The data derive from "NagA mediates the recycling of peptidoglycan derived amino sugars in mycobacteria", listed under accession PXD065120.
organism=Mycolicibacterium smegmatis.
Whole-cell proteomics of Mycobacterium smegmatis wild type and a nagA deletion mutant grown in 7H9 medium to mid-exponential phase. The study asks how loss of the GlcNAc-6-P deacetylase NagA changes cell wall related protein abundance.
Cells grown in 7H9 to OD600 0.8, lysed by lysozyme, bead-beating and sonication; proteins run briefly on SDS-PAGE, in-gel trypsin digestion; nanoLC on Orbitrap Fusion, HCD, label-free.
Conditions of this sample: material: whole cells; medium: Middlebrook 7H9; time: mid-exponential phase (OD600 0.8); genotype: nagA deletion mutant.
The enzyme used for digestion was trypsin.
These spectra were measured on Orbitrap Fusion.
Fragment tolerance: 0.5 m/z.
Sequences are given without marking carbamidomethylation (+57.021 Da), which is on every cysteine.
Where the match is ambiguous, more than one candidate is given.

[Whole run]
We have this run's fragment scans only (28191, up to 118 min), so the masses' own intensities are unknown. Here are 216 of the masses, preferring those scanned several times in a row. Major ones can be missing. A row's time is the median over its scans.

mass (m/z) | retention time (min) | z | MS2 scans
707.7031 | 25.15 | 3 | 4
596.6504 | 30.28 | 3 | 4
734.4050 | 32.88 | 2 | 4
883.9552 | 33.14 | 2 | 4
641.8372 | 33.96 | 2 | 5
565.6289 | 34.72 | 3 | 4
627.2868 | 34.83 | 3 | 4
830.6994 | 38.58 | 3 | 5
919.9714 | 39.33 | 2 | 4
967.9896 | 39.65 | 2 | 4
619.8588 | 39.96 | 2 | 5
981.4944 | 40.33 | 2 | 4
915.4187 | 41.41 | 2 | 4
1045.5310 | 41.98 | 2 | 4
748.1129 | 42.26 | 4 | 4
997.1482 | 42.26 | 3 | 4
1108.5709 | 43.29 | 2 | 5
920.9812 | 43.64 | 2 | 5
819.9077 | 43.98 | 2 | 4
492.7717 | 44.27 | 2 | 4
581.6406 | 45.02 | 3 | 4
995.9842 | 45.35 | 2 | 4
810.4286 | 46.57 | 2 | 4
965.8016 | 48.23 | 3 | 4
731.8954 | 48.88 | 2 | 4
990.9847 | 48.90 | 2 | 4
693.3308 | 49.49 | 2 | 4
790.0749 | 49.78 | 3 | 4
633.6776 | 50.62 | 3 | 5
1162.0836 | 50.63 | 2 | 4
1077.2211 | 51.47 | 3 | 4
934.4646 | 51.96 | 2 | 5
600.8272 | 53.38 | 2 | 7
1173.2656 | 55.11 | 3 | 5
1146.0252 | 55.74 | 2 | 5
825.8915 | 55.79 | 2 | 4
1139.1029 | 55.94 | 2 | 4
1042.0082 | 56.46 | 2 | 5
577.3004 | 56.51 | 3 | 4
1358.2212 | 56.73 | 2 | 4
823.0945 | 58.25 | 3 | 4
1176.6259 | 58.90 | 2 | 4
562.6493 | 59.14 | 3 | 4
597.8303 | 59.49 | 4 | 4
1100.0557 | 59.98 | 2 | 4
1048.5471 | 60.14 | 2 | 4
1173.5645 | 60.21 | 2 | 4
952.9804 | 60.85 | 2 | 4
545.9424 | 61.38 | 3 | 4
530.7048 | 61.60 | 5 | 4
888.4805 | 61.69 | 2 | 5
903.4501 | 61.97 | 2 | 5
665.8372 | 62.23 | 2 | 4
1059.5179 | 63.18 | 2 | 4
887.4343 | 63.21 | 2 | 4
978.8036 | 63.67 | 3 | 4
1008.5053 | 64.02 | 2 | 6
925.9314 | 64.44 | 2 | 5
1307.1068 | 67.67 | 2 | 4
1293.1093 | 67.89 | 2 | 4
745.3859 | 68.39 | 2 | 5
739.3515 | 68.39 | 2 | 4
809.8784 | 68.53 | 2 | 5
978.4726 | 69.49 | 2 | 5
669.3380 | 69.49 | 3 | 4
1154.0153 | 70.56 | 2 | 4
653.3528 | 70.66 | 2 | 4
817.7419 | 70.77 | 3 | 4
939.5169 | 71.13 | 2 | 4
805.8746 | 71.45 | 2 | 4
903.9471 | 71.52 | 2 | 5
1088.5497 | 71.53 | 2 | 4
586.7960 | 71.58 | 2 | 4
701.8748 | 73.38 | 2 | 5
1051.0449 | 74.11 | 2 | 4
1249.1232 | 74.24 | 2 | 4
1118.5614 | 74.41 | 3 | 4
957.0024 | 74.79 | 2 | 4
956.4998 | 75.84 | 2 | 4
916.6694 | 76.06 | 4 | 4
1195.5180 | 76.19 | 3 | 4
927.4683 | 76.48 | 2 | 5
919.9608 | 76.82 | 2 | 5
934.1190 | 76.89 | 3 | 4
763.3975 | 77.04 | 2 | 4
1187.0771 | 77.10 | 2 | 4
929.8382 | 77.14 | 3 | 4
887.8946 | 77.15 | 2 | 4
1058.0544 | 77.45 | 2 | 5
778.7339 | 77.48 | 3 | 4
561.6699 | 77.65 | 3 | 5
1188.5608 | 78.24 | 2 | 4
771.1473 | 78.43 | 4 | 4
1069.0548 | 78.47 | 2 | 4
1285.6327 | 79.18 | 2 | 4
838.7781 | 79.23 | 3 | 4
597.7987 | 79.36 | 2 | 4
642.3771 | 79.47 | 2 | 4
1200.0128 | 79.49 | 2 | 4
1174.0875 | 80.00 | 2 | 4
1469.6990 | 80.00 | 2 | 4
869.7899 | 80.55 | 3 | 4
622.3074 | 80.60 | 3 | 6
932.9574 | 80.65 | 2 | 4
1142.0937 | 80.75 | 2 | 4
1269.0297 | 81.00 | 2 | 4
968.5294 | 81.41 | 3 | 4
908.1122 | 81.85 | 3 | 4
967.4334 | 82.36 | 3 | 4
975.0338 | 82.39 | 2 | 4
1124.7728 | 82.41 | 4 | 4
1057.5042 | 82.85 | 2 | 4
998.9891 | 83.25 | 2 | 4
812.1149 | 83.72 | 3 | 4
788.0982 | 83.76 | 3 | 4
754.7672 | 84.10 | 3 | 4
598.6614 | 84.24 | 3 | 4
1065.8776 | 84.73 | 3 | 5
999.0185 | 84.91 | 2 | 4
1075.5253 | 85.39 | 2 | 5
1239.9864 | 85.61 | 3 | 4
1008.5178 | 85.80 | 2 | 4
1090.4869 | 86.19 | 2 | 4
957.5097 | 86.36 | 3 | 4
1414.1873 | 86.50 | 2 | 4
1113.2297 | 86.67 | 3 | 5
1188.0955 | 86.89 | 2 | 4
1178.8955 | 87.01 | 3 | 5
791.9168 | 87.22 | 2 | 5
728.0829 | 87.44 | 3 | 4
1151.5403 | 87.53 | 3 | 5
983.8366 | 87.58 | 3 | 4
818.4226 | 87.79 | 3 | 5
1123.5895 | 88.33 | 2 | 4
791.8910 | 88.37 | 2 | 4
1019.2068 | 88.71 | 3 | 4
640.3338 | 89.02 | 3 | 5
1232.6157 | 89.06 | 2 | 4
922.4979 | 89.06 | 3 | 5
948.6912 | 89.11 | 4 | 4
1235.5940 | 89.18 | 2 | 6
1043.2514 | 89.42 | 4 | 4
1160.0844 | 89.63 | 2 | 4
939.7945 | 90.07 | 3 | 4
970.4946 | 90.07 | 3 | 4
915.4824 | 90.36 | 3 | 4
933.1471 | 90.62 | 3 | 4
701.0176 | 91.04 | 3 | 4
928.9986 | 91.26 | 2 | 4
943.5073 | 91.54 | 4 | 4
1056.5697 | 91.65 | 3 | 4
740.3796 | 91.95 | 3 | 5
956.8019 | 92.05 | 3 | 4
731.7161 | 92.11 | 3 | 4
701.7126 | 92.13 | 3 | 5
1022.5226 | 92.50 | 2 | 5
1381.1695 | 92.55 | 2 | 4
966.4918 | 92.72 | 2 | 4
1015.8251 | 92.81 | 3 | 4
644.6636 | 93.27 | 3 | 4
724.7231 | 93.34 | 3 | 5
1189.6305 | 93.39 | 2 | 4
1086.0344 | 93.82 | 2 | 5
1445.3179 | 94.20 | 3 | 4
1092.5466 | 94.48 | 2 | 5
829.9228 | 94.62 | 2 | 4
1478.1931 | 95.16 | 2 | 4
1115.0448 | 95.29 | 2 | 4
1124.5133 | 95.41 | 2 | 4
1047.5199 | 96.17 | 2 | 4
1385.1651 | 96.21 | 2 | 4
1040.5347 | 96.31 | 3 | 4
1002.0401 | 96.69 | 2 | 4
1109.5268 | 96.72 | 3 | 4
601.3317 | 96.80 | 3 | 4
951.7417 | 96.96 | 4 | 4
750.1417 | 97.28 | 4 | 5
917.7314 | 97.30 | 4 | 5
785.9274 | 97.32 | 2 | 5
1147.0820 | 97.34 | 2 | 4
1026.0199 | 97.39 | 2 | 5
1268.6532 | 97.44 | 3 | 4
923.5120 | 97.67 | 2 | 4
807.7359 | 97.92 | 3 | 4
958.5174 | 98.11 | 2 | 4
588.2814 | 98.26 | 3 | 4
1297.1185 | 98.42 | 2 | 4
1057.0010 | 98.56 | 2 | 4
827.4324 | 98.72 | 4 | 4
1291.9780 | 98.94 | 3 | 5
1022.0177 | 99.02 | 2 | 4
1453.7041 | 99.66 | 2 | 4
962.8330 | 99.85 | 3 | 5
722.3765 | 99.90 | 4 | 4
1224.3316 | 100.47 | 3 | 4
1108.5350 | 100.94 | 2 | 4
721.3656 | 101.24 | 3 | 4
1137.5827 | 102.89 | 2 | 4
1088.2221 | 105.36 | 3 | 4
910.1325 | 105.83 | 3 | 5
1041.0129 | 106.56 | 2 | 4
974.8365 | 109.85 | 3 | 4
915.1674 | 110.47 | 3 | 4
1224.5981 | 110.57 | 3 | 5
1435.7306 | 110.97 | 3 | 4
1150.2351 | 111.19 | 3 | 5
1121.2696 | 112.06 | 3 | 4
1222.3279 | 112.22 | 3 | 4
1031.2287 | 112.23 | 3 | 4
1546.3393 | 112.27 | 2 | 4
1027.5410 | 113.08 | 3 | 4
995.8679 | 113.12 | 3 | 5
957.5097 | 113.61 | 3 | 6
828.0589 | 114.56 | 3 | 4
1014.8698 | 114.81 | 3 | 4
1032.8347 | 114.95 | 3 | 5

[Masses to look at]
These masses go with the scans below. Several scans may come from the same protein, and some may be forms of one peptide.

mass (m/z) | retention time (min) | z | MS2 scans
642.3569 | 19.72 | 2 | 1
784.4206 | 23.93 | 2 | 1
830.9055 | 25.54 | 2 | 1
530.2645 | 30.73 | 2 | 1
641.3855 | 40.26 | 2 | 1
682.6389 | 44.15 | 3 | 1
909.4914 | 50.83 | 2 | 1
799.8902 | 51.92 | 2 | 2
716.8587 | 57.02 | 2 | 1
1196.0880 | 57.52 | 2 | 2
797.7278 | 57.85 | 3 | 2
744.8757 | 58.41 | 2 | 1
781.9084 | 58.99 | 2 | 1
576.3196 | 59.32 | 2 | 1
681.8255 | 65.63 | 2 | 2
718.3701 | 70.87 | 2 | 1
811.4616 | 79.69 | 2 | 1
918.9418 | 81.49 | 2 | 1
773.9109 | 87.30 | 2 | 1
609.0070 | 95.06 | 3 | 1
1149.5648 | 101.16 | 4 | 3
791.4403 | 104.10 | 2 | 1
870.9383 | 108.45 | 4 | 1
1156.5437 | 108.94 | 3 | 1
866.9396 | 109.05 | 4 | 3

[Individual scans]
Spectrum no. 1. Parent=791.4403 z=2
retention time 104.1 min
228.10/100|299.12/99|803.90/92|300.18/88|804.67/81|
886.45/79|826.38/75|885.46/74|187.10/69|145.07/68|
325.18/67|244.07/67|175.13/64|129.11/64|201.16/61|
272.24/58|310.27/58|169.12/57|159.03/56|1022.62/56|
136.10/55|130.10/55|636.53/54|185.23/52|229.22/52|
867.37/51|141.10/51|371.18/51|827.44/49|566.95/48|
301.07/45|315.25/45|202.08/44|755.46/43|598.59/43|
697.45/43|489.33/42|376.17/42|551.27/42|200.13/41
Peak assignments:
ion	m/z
y2	244.07
y3	315.25
b2	187.10
y1-H2O	129.11
b2-H2O	169.12
a2	159.03
a3	272.24
Best match: ADIVILDIEDAVAPK
Est. probability: 90%
Source protein: HpcH/HpaI aldolase/citrate lyase family protein, putative (MSMEG_2667, A0QVR7)

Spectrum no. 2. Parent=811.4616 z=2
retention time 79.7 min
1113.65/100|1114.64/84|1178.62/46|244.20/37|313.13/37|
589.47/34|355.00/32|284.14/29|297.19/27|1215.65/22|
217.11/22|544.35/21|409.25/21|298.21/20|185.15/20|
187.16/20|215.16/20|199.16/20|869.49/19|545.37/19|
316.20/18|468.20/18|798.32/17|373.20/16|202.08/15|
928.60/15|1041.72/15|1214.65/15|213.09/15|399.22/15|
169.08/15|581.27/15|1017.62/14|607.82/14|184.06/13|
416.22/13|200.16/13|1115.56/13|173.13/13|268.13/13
Peak assignments:
ion	m/z
y2	244.20
y9	928.60
y10	1041.72
b6	581.27
y8-NH3	798.32
a2	199.16
Best match: ILPDAAIINAATVDPK
Est. probability: 60%
Other possibilities: something else (40%)
Source protein: Ribonuclease D (MSMEI_2709, I7G0M5), if the peptide is right

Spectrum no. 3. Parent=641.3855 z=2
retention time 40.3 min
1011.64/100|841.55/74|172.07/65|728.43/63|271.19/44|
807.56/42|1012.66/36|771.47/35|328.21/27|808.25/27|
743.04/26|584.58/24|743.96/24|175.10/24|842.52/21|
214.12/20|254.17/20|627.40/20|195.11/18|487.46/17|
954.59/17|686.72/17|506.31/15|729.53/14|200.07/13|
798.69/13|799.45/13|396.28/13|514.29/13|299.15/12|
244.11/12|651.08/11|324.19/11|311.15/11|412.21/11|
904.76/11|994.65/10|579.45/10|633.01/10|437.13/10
Peak assignments:
ion	m/z
y2	244.11
y4	514.29
y5	627.40
y6	728.43
y7	841.55
y8	954.59
y9	1011.64
y9++	506.31
y11++	584.58
b2	172.07
b3	271.19
b4	328.21
y9-NH3	994.65
b3-NH3	254.17
b4-NH3	311.15
y6 13C	729.53
y7 13C	842.52
y9 13C	1012.66
Best match: NGVGILTLNRPK
Est. probability: 99%
Source protein: 3-hydroxyisobutyryl-CoA hydrolase (echA9, I7GDU3)

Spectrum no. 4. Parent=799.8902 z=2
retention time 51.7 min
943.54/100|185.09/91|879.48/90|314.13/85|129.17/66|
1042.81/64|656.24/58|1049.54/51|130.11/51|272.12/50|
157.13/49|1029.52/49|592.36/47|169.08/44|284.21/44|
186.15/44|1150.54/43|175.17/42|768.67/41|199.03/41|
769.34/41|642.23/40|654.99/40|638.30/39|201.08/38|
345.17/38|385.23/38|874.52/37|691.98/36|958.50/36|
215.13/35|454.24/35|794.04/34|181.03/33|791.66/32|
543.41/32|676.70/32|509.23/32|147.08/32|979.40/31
Peak assignments:
ion	m/z
y1	147.08
y5	509.23
b2	185.09
b3	314.13
b4	385.23
a2	157.13
y6 or b7	656.24
y9 or b10	943.54
Best match: LAEATAVSAEFGM(ox)TGK
Est. probability: 99%
Source protein: HpcH/HpaI aldolase/citrate lyase family protein, putative (MSMEG_2667, A0QVR7)

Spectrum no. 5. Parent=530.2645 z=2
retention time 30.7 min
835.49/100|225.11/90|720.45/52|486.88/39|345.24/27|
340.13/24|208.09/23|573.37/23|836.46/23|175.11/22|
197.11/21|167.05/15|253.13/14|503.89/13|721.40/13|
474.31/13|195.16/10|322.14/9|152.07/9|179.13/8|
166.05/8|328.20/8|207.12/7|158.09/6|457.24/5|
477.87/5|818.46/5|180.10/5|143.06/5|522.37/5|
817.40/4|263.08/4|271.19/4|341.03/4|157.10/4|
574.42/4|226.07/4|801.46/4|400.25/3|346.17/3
Peak assignments:
ion	m/z
y1	175.11
y3	345.24
y4	474.31
y5	573.37
y6	720.45
y7	835.49
y8++	486.88
b2	225.11
b3	340.13
y1-H2O	157.10
y1-NH3	158.09
y2-NH3	271.19
y3-NH3	328.20
y4-NH3	457.24
y7-H2O	817.40
y7-NH3	818.46
b2-H2O	207.12
b2-NH3	208.09
b3-H2O	322.14
a2	197.11
y5 13C	574.42
y6 13C	721.40
y7 13C	836.46
Best match: SHDFVEGIR
Est. probability: 99%
Source protein: 3-hydroxyisobutyryl-CoA hydrolase (echA9, I7GDU3)

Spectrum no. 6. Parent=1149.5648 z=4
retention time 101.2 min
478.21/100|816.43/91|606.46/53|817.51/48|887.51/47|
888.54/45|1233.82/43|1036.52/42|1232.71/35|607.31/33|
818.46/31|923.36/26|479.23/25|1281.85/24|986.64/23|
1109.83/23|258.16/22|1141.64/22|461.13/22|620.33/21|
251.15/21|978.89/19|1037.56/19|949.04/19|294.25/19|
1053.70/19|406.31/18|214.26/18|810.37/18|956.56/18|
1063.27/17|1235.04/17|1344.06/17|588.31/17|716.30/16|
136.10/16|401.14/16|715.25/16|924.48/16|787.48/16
Peak assignments: -
Best match: not identified

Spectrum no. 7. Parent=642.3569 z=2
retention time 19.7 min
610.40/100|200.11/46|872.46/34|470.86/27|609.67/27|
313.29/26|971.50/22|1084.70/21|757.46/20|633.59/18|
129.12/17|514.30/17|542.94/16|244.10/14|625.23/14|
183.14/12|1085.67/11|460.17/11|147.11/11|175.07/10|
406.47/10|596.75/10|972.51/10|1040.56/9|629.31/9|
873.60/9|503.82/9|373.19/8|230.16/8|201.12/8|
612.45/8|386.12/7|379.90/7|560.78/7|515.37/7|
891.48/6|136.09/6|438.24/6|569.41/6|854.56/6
Peak assignments:
ion	m/z
y1	147.11
y2	244.10
y4	514.30
y5	629.31
y6	757.46
y7	872.46
y8	971.50
y9	1084.70
y9++	542.94
b2	200.11
b3	313.29
b9	1040.56
b10++	569.41
y1-H2O	129.12
y5-NH3	612.45
y7-H2O	854.56
b2-NH3	183.14
precursor-H2O++	633.59
y4 13C	515.37
y7 13C	873.60
y8 13C	972.51
y9 13C	1085.67
Best match: AQLVDKDRNPK
Est. probability: 99%
Source protein: 3-hydroxyisobutyryl-CoA hydrolase (echA9, I7GDU3)

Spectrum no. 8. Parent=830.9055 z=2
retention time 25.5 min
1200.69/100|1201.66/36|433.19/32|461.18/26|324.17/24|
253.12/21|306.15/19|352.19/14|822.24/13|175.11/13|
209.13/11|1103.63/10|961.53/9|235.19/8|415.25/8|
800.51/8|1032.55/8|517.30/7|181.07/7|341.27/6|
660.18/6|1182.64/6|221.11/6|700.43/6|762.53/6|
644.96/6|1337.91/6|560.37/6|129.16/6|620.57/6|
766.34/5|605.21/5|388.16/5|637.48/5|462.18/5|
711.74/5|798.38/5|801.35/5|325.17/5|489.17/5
Peak assignments:
ion	m/z
y1	175.11
y4	388.16
y5	517.30
y9	961.53
y10	1032.55
y11	1103.63
y12	1200.69
y15++	762.53
b2	253.12
b3	324.17
b4	461.18
b7	700.43
b8	801.35
b12++	637.48
y12-H2O	1182.64
b2-H2O	235.19
b3-H2O	306.15
a4	433.19
precursor-H2O++	822.24
b4 13C	462.18
y12 13C	1201.66
Best match: HDAHPAATLTEEAAAR
Est. probability: 99%
Source protein: 2-keto-3-deoxy-galactonokinase (2-dehydro-3-deoxygalactonokinase) (MSMEI_6015, I7GA80)

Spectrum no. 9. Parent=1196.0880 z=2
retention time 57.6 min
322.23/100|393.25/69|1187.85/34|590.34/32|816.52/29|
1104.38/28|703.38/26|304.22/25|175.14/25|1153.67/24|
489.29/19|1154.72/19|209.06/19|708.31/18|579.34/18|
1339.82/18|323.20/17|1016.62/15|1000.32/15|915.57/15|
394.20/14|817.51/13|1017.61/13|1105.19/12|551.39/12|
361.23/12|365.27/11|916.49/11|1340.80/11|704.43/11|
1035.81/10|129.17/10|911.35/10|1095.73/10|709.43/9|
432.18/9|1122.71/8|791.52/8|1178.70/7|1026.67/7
Peak assignments:
ion	m/z
y1	175.14
y3	361.23
y4	432.18
y5	489.29
y6	590.34
y7	703.38
y8	816.52
y9	915.57
y10	1016.62
y11	1153.67
y13	1339.82
y18++	1000.32
y20++	1104.38
b3	322.23
b4	393.25
b5	579.34
b6	708.31
y19-H2O++	1026.67
a4	365.27
a5	551.39
y2 or b3-H2O	304.22
y19++ or b20-H2O++	1035.81
b4 13C	394.20
y7 13C	704.43
b6 13C	709.43
y8 13C	817.51
y11 13C	1154.72
y13 13C	1340.80
Best match: ALHAWENDDSVHTVLLTGAGER
Est. probability: 99%
Source protein: 3-hydroxyisobutyryl-CoA hydrolase (echA9, I7GDU3)

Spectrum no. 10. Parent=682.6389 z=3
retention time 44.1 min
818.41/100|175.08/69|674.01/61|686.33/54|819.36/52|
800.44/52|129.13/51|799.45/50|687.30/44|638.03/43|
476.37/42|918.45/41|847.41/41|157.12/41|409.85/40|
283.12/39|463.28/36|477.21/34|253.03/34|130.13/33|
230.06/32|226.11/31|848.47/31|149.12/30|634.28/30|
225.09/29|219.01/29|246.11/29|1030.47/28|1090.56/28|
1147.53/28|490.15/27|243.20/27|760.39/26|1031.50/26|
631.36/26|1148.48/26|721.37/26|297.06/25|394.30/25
Peak assignments:
ion	m/z
y1	175.08
y4	476.37
y6	634.28
y7	721.37
y8	818.41
y8++	409.85
y10	1030.47
y1-H2O	157.12
a2	283.12
y8 13C	819.36
Best match: M(ox)YDQPIHDPDPSASPGFR
Est. probability: 90%
Source protein: HpcH/HpaI aldolase/citrate lyase family protein, putative (MSMEG_2667, A0QVR7)

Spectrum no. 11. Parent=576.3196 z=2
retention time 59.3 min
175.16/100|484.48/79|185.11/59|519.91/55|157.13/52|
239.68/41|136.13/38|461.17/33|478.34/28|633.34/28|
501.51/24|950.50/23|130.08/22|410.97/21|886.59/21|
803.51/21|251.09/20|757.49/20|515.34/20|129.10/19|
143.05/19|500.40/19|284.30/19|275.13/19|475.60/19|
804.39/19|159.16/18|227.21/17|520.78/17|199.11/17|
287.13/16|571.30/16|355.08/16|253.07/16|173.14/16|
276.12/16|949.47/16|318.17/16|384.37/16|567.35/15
Peak assignments:
ion	m/z
y1	175.16
y3	478.34
y7++	410.97
y8++	484.48
y9++	519.91
b2	185.11
y5-NH3	633.34
y8-NH3	950.50
a2	157.13
b8-H2O or y7-NH3	803.51
y8-H2O or a9	949.47
precursor-H2O++	567.35
Best match: LAFGIGDFRR
Est. probability: 99%
Source protein: HpcH/HpaI aldolase/citrate lyase family protein, putative (MSMEG_2667, A0QVR7)

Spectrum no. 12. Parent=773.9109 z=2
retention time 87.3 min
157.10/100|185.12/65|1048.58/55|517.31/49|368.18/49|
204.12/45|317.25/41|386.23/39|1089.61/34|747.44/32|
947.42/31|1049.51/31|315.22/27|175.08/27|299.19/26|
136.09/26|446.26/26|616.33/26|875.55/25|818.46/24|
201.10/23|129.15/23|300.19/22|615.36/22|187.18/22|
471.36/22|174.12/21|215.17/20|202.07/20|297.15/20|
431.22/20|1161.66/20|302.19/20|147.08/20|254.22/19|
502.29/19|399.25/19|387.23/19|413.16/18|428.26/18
Peak assignments:
ion	m/z
y1	147.08
y2	204.12
y3	317.25
y4	446.26
y5	517.31
y6	616.33
y7	747.44
y8	818.46
y9	947.42
y10	1048.58
y11	1161.66
b2	185.12
b3	299.19
b4	386.23
y1-H2O	129.15
y2-NH3	187.18
y4-H2O	428.26
b4-H2O	368.18
a2	157.10
a5	471.36
y10 13C	1049.51
Best match: AINSLTEAMVAEIGK
Est. probability: 99%
Source protein: 3-hydroxyisobutyryl-CoA hydrolase (echA9, I7GDU3)

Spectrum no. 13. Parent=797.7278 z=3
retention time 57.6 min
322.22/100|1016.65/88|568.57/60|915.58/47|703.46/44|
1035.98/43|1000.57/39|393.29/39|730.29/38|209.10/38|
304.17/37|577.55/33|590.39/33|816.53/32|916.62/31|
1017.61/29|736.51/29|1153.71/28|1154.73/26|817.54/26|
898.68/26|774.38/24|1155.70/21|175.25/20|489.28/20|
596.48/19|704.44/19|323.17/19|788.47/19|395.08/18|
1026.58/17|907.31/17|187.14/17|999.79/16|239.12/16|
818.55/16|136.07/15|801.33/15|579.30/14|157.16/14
The same neutral mass as scan 9, in a different charge state and at about the same time. The peaks in common include that scan's y1, y5, y6, y7, y8, y9, y10 and y11.
Peak assignments:
ion	m/z
y1	175.25
y2	304.17
y5	489.28
y6	590.39
y7	703.46
y8	816.53
y9	915.58
y10	1016.65
y11	1153.71
y11++	577.55
y17++	907.31
y20+++	736.51
y21+++	774.38
b3	322.22
b4	393.29
b5	579.30
b14++	788.47
y11-H2O++	568.57
y19-H2O++	1026.58
a2 or y1-H2O	157.16
y7 13C	704.44
y9 13C	916.62
y10 13C	1017.61
Best match: ALHAWENDDSVHTVLLTGAGER
Est. probability: 99%
Source protein: 3-hydroxyisobutyryl-CoA hydrolase (echA9, I7GDU3)

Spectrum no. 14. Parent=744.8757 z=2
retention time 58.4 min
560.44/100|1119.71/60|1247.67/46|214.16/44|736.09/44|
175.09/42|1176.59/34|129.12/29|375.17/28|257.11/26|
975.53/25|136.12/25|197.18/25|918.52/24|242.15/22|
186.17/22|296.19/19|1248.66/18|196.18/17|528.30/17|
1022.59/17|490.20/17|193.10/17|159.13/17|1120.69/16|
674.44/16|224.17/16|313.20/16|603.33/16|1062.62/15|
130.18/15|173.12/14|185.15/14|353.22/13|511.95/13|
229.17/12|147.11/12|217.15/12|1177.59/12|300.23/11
Peak assignments:
ion	m/z
y1	175.09
y3	375.17
y4	490.20
y5	603.33
y6	674.44
y8	918.52
y9	975.53
y10	1062.62
y11	1119.71
y11++	560.44
y12	1176.59
y13	1247.67
b2	242.15
b3	313.20
b2-H2O	224.17
b3-NH3	296.19
b4-NH3	353.22
a2	214.16
precursor-H2O++	736.09
y11 13C	1120.69
y12 13C	1177.59
y13 13C	1248.66
Best match: QLAGGSGPFAIDAER
Est. probability: 99%
Source protein: Ribonuclease D (MSMEI_2709, I7G0M5)

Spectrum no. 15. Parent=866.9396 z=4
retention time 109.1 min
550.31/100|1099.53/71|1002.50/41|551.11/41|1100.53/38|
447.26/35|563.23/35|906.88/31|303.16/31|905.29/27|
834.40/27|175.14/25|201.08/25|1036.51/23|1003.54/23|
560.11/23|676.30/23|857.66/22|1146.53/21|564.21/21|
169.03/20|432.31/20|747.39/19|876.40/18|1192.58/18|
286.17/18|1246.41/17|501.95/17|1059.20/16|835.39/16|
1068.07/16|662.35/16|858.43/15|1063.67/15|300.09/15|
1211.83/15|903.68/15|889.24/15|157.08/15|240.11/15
Peak assignments:
ion	m/z
y1	175.14
y2	303.16
y3	432.31
y4	563.23
y5	676.30
y6	747.39
y7	834.40
y8	905.29
y9	1002.50
y9++	501.95
y10	1099.53
y10++	550.31
y20++	1068.07
y24++	1246.41
b3	300.09
b4	447.26
y2-NH3	286.17
y20-H2O++	1059.20
a2 or y1-H2O	157.08
y22++ or a11	1146.53
y7 13C	835.39
y10 13C	1100.53
Best match: LADFIESVVAEGVEQALSAHAVEPPASALMEQR
Est. probability: 99%
Source protein: 3-hydroxyisobutyryl-CoA hydrolase (echA9, I7GDU3)

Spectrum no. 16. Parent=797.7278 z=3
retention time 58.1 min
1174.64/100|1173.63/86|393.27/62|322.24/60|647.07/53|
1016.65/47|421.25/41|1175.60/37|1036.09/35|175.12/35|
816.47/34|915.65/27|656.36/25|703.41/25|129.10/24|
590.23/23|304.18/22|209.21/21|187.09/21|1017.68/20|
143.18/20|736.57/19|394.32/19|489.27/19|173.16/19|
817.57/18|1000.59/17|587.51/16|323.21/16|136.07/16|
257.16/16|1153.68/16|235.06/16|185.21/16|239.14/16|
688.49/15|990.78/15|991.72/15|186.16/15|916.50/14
Same precursor as scan 13. The peaks in common include that scan's y5, y6, y7, y8, y9, y10, y11 and y20+++.
Peak assignments:
ion	m/z
y1	175.12
y2	304.18
y5	489.27
y6	590.23
y7	703.41
y8	816.47
y9	915.65
y10	1016.65
y11	1153.68
y20+++	736.57
b2	185.21
b3	322.24
b4	393.27
b12++	688.49
b4 13C	394.32
y8 13C	817.57
y9 13C	916.50
y10 13C	1017.68
Best match: ALHAWENDDSVHTVLLTGAGER
Est. probability: 99%
Source protein: 3-hydroxyisobutyryl-CoA hydrolase (echA9, I7GDU3)

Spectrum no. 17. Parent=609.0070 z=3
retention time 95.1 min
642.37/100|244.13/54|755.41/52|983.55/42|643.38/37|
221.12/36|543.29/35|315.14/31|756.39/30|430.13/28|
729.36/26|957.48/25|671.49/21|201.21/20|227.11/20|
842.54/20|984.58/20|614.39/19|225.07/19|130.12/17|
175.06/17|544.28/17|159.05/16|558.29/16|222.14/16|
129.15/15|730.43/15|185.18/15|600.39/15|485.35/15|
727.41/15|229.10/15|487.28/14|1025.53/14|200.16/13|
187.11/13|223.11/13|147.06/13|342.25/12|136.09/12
Peak assignments:
ion	m/z
y1	147.06
y5	485.35
y6	600.39
y7	729.36
y8	842.54
y9	957.48
b4	430.13
b5	543.29
b6	642.37
b7	755.41
b9	983.55
y1-H2O	129.15
y1-NH3	130.12
a6	614.39
a7	727.41
b2-NH3 or y2-NH3	227.11
y2 or b2	244.13
b3 or y3	315.14
b5 13C	544.28
b6 13C	643.38
y7 13C	730.43
b7 13C	756.39
b9 13C	984.58
Best match: SRADIVILDIEDAVAPK
Est. probability: 99%
Source protein: HpcH/HpaI aldolase/citrate lyase family protein, putative (MSMEG_2667, A0QVR7)

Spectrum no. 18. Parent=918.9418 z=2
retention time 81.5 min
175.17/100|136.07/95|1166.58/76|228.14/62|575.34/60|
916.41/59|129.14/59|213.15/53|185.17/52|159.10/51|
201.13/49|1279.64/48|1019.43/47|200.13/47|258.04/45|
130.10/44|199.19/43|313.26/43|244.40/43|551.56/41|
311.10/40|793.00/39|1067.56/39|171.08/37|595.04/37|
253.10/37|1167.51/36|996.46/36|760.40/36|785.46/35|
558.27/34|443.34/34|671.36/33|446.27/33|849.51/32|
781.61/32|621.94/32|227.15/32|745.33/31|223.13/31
Peak assignments:
ion	m/z
y1	175.17
y4	446.27
y5	575.34
y9	1019.43
y10	1166.58
y11	1279.64
b5	558.27
b6	671.36
y10 13C	1167.51
Best match: YAADHLFSEIDELGTR
Est. probability: 90%
Source protein: Saccharopine dehydrogenase (MSMEI_6145, I7FMN3)

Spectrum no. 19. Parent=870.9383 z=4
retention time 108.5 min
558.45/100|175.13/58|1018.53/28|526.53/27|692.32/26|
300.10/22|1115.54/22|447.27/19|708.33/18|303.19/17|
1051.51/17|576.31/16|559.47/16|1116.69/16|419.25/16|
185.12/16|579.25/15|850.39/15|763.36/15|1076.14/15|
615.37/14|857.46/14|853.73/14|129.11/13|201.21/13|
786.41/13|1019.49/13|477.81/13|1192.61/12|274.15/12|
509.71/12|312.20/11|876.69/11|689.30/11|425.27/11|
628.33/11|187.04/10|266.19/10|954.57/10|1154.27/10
Against scan 15, this peptide measures about 15.99 Da heavier. Recurring here: that scan's b3, b4, y1 and y2. Shifted by that mass: scan 15's y4 to 579.25, y5 to 692.32, y6 to 763.36, y7 to 850.39, y9 to 1018.53.
Peak assignments:
ion	m/z
y1	175.13
y2	303.19
y4	579.25
y5	692.32
y6	763.36
y7	850.39
y9	1018.53
y9++	509.71
y10	1115.54
y10++	558.45
y20++	1076.14
y22++	1154.27
b2	185.12
b3	300.10
b4	447.27
b6	689.30
b8-H2O	857.46
a4	419.25
y9 13C	1019.49
y10 13C	1116.69
Best match: LADFIESVVAEGVEQALSAHAVEPPASALM(ox)EQR
Est. probability: 90%
Source protein: 3-hydroxyisobutyryl-CoA hydrolase (echA9, I7GDU3)

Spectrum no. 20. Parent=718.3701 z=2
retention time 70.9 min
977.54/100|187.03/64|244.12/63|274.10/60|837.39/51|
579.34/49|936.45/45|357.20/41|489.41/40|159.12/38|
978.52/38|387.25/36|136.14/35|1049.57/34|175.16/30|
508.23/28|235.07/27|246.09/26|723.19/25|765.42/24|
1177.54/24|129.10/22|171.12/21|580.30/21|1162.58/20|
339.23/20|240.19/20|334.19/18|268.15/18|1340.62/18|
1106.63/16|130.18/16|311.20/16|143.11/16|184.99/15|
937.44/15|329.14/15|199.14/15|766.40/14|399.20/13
Peak assignments:
ion	m/z
y1	175.16
y7	837.39
y8	936.45
y9	1049.57
y10	1162.58
b2	274.10
b3	387.25
a2	246.09
imm. Y	136.14
imm. W	159.12
y8 13C	937.44
Best match: SWLLVNGAQYER
Est. probability: 99%
Source protein: HpcH/HpaI aldolase/citrate lyase family protein, putative (MSMEG_2667, A0QVR7)

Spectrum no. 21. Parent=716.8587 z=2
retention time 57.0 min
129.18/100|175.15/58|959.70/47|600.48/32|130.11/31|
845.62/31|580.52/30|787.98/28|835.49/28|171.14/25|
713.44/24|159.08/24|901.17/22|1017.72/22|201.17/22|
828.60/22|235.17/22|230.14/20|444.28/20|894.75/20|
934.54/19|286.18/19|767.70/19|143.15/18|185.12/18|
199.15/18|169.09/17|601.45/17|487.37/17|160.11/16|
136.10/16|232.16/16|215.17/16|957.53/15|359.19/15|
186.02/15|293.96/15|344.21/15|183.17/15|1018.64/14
Peak assignments:
ion	m/z
y1	175.15
y4	487.37
y5	600.48
y6	713.44
y7	828.60
y8	957.53
b2-H2O	215.17
b3-H2O	344.21
y5 13C	601.45
Best match: MTENEDILVNVR
Est. probability: 99%
Source protein: 3-hydroxyisobutyryl-CoA hydrolase (echA9, I7GDU3)

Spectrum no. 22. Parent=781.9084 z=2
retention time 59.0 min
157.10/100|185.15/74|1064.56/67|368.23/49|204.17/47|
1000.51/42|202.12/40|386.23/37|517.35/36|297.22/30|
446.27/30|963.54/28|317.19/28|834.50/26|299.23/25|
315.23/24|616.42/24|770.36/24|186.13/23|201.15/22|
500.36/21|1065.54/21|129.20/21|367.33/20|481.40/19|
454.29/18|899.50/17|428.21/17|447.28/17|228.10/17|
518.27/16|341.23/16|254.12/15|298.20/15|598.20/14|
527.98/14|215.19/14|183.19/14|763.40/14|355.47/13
Compared with scan 12, this peptide measures about 16.00 Da heavier. Shared peaks include scan 12's b2, b3, b4, y2, y3, y4, y5 and y6. Shifted by that mass: that scan's y7 to 763.40, y8 to 834.50, y9 to 963.54, y10 to 1064.56.
Peak assignments:
ion	m/z
y2	204.17
y3	317.19
y4	446.27
y5	517.35
y6	616.42
y7	763.40
y8	834.50
y9	963.54
y10	1064.56
b2	185.15
b3	299.23
b4	386.23
y1-H2O	129.20
y4-H2O	428.21
y5-NH3	500.36
b4-H2O	368.23
b5-H2O	481.40
a2	157.10
y5 13C	518.27
y10 13C	1065.54
Best match: AINSLTEAM(ox)VAEIGK
Est. probability: 99%
Source protein: 3-hydroxyisobutyryl-CoA hydrolase (echA9, I7GDU3)

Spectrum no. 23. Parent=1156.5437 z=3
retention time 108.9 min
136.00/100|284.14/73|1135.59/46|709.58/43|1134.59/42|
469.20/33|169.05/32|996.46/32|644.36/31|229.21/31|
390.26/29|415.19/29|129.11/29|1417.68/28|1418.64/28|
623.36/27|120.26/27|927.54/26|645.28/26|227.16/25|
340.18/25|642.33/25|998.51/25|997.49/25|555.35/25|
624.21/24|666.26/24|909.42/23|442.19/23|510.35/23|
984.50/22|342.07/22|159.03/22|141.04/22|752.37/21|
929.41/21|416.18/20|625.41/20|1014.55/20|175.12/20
Peak assignments:
ion	m/z
y3	390.26
y5	666.26
y9	1134.59
y12	1417.68
y12++	709.58
b4	442.19
b6	642.33
b9	927.54
b9-H2O	909.42
imm. F	120.26
imm. Y	136.00
y12 13C	1418.64
Best match: WSPASIADVTQADIDAYFVPADPELEFEKEN
Est. probability: 90%
Source protein: 3-hydroxyisobutyryl-CoA hydrolase (echA9, I7GDU3)

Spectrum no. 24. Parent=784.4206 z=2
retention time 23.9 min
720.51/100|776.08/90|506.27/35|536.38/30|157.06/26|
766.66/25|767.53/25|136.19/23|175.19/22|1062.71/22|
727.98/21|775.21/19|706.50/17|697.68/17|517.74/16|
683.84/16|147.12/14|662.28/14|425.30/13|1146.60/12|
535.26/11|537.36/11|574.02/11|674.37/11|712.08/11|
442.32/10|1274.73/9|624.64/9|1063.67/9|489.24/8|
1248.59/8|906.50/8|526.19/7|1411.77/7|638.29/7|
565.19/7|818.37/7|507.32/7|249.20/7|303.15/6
Peak assignments:
ion	m/z
y1	147.12
y3	303.15
y8	906.50
y9	1062.71
y11	1274.73
y11++	638.29
y12	1411.77
y12++	706.50
b4	506.27
b5	662.28
b8++	526.19
b4-NH3	489.24
b9-H2O	1146.60
b10-NH3	1248.59
precursor-H2O++	775.21
imm. Y	136.19
b4 13C	507.32
y9 13C	1063.67
Best match: RHPDRPYELTGVK
Est. probability: 99%
Source protein: Saccharopine dehydrogenase (MSMEI_6145, I7FMN3)

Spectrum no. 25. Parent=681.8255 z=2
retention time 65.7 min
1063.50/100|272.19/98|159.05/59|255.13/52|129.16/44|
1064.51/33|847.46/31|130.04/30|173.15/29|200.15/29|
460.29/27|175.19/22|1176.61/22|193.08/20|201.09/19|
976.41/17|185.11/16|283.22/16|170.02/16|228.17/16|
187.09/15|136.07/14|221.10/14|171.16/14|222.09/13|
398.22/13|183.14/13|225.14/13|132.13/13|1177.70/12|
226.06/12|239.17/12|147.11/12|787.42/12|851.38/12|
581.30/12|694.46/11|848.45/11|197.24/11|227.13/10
Peak assignments:
ion	m/z
y1	175.19
y3	460.29
y7	847.46
y8	976.41
y9	1063.50
y10	1176.61
b2-NH3	283.22
a2	272.19
y7 13C	848.45
y9 13C	1064.51
y10 13C	1177.70
Best match: WLSEGNTDWVR
Est. probability: 99%
Source protein: HpcH/HpaI aldolase/citrate lyase family protein, putative (MSMEG_2667, A0QVR7)

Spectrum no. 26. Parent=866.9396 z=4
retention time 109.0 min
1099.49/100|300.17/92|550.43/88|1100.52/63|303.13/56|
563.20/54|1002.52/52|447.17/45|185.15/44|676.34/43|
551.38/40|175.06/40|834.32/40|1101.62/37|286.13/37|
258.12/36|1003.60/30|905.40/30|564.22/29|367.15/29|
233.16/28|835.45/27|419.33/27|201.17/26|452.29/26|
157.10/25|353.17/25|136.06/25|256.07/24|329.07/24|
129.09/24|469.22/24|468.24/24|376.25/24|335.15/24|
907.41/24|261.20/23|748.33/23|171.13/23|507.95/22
The same precursor as scan 15 and at about the same time. The peaks in common include that scan's y2, y4, y5, y7, y8, y9, y10 and y10++.
Peak assignments:
ion	m/z
y1	175.06
y2	303.13
y4	563.20
y5	676.34
y7	834.32
y8	905.40
y9	1002.52
y10	1099.49
y10++	550.43
b2	185.15
b3	300.17
b4	447.17
y2-NH3	286.13
a7	748.33
a2 or y1-H2O	157.10
y7 13C	835.45
y10 13C	1100.52
Best match: LADFIESVVAEGVEQALSAHAVEPPASALMEQR
Est. probability: 90%
Source protein: 3-hydroxyisobutyryl-CoA hydrolase (echA9, I7GDU3)

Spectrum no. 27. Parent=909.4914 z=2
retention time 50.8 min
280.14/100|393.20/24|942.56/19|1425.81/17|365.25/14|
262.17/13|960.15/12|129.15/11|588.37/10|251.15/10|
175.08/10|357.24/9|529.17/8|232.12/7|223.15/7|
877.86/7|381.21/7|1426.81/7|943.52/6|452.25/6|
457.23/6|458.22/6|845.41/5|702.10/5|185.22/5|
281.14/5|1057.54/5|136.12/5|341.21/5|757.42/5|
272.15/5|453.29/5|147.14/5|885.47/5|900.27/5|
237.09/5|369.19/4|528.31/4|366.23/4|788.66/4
Peak assignments:
ion	m/z
y1	147.14
y3	357.24
y6	588.37
y8	788.66
y9	885.47
y10	942.56
y11	1057.54
y11++	529.17
y15	1425.81
b3	280.14
b4	393.20
y1-H2O	129.15
b3-H2O	262.17
a4	365.25
y10 13C	943.52
y15 13C	1426.81
Best match: AAHLPSAIDGPTVGSSPLK
Est. probability: 99%
Source protein: HpcH/HpaI aldolase/citrate lyase family protein, putative (MSMEG_2667, A0QVR7)

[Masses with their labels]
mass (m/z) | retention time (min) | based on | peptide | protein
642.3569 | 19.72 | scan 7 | AQLVDKDRNPK | echA9
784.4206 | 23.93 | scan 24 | RHPDRPYELTGVK | Saccharopine dehydrogenase (I7FMN3)
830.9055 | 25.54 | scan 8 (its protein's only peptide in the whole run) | HDAHPAATLTEEAAAR | 2-keto-3-deoxy-galactonokinase (2-dehydro-3-deoxygalactonokinase) (I7GA80) (rests on one peptide)
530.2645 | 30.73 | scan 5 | SHDFVEGIR | echA9
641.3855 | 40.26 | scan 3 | NGVGILTLNRPK | echA9
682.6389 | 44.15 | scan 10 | M(ox)YDQPIHDPDPSASPGFR | HpcH/HpaI aldolase/citrate lyase family protein, putative (A0QVR7)
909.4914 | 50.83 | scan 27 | AAHLPSAIDGPTVGSSPLK | HpcH/HpaI aldolase/citrate lyase family protein, putative (A0QVR7)
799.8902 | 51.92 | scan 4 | LAEATAVSAEFGM(ox)TGK | HpcH/HpaI aldolase/citrate lyase family protein, putative (A0QVR7)
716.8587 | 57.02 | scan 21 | MTENEDILVNVR | echA9
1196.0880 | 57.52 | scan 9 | ALHAWENDDSVHTVLLTGAGER | echA9
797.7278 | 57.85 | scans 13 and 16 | ALHAWENDDSVHTVLLTGAGER | echA9
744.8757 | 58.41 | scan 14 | QLAGGSGPFAIDAER | Ribonuclease D (I7G0M5)
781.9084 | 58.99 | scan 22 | AINSLTEAM(ox)VAEIGK | echA9
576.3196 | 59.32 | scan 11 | LAFGIGDFRR | HpcH/HpaI aldolase/citrate lyase family protein, putative (A0QVR7)
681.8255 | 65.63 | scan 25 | WLSEGNTDWVR | HpcH/HpaI aldolase/citrate lyase family protein, putative (A0QVR7)
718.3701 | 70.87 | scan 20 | SWLLVNGAQYER | HpcH/HpaI aldolase/citrate lyase family protein, putative (A0QVR7)
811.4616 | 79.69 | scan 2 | ILPDAAIINAATVDPK (uncertain) | Ribonuclease D (I7G0M5), if the peptide is right
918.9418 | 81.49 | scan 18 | YAADHLFSEIDELGTR | Saccharopine dehydrogenase (I7FMN3)
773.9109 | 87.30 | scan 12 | AINSLTEAMVAEIGK | echA9
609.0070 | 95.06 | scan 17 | SRADIVILDIEDAVAPK | HpcH/HpaI aldolase/citrate lyase family protein, putative (A0QVR7)
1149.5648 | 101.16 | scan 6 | unassigned | -
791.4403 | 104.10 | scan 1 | ADIVILDIEDAVAPK | HpcH/HpaI aldolase/citrate lyase family protein, putative (A0QVR7)
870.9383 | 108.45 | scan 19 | LADFIESVVAEGVEQALSAHAVEPPASALM(ox)EQR | echA9
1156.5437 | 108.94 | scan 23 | WSPASIADVTQADIDAYFVPADPELEFEKEN | echA9
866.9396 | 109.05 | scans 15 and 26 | LADFIESVVAEGVEQALSAHAVEPPASALMEQR | echA9

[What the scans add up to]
- Scans 1, 4, 10, 11, 17, 20, 25 and 27: 8 peptides of HpcH/HpaI aldolase/citrate lyase family protein, putative (MSMEG_2667, A0QVR7). These scans cover residues 1-18, 26-37, 44-60, 72-82, 154-163 and 187-221 of its 306 residues.
- Scans 3, 5, 7, 9, 12, 13, 15, 16, 19, 21, 22, 23 and 26: 8 peptides of 3-hydroxyisobutyryl-CoA hydrolase (echA9, I7GDU3). These scans cover residues 1-61, 191-223 and 298-348 of its 348 residues.
- Scans 18 and 24: 2 peptides of Saccharopine dehydrogenase (MSMEI_6145, I7FMN3). These scans cover residues 108-120 and 156-171 of its 405 residues.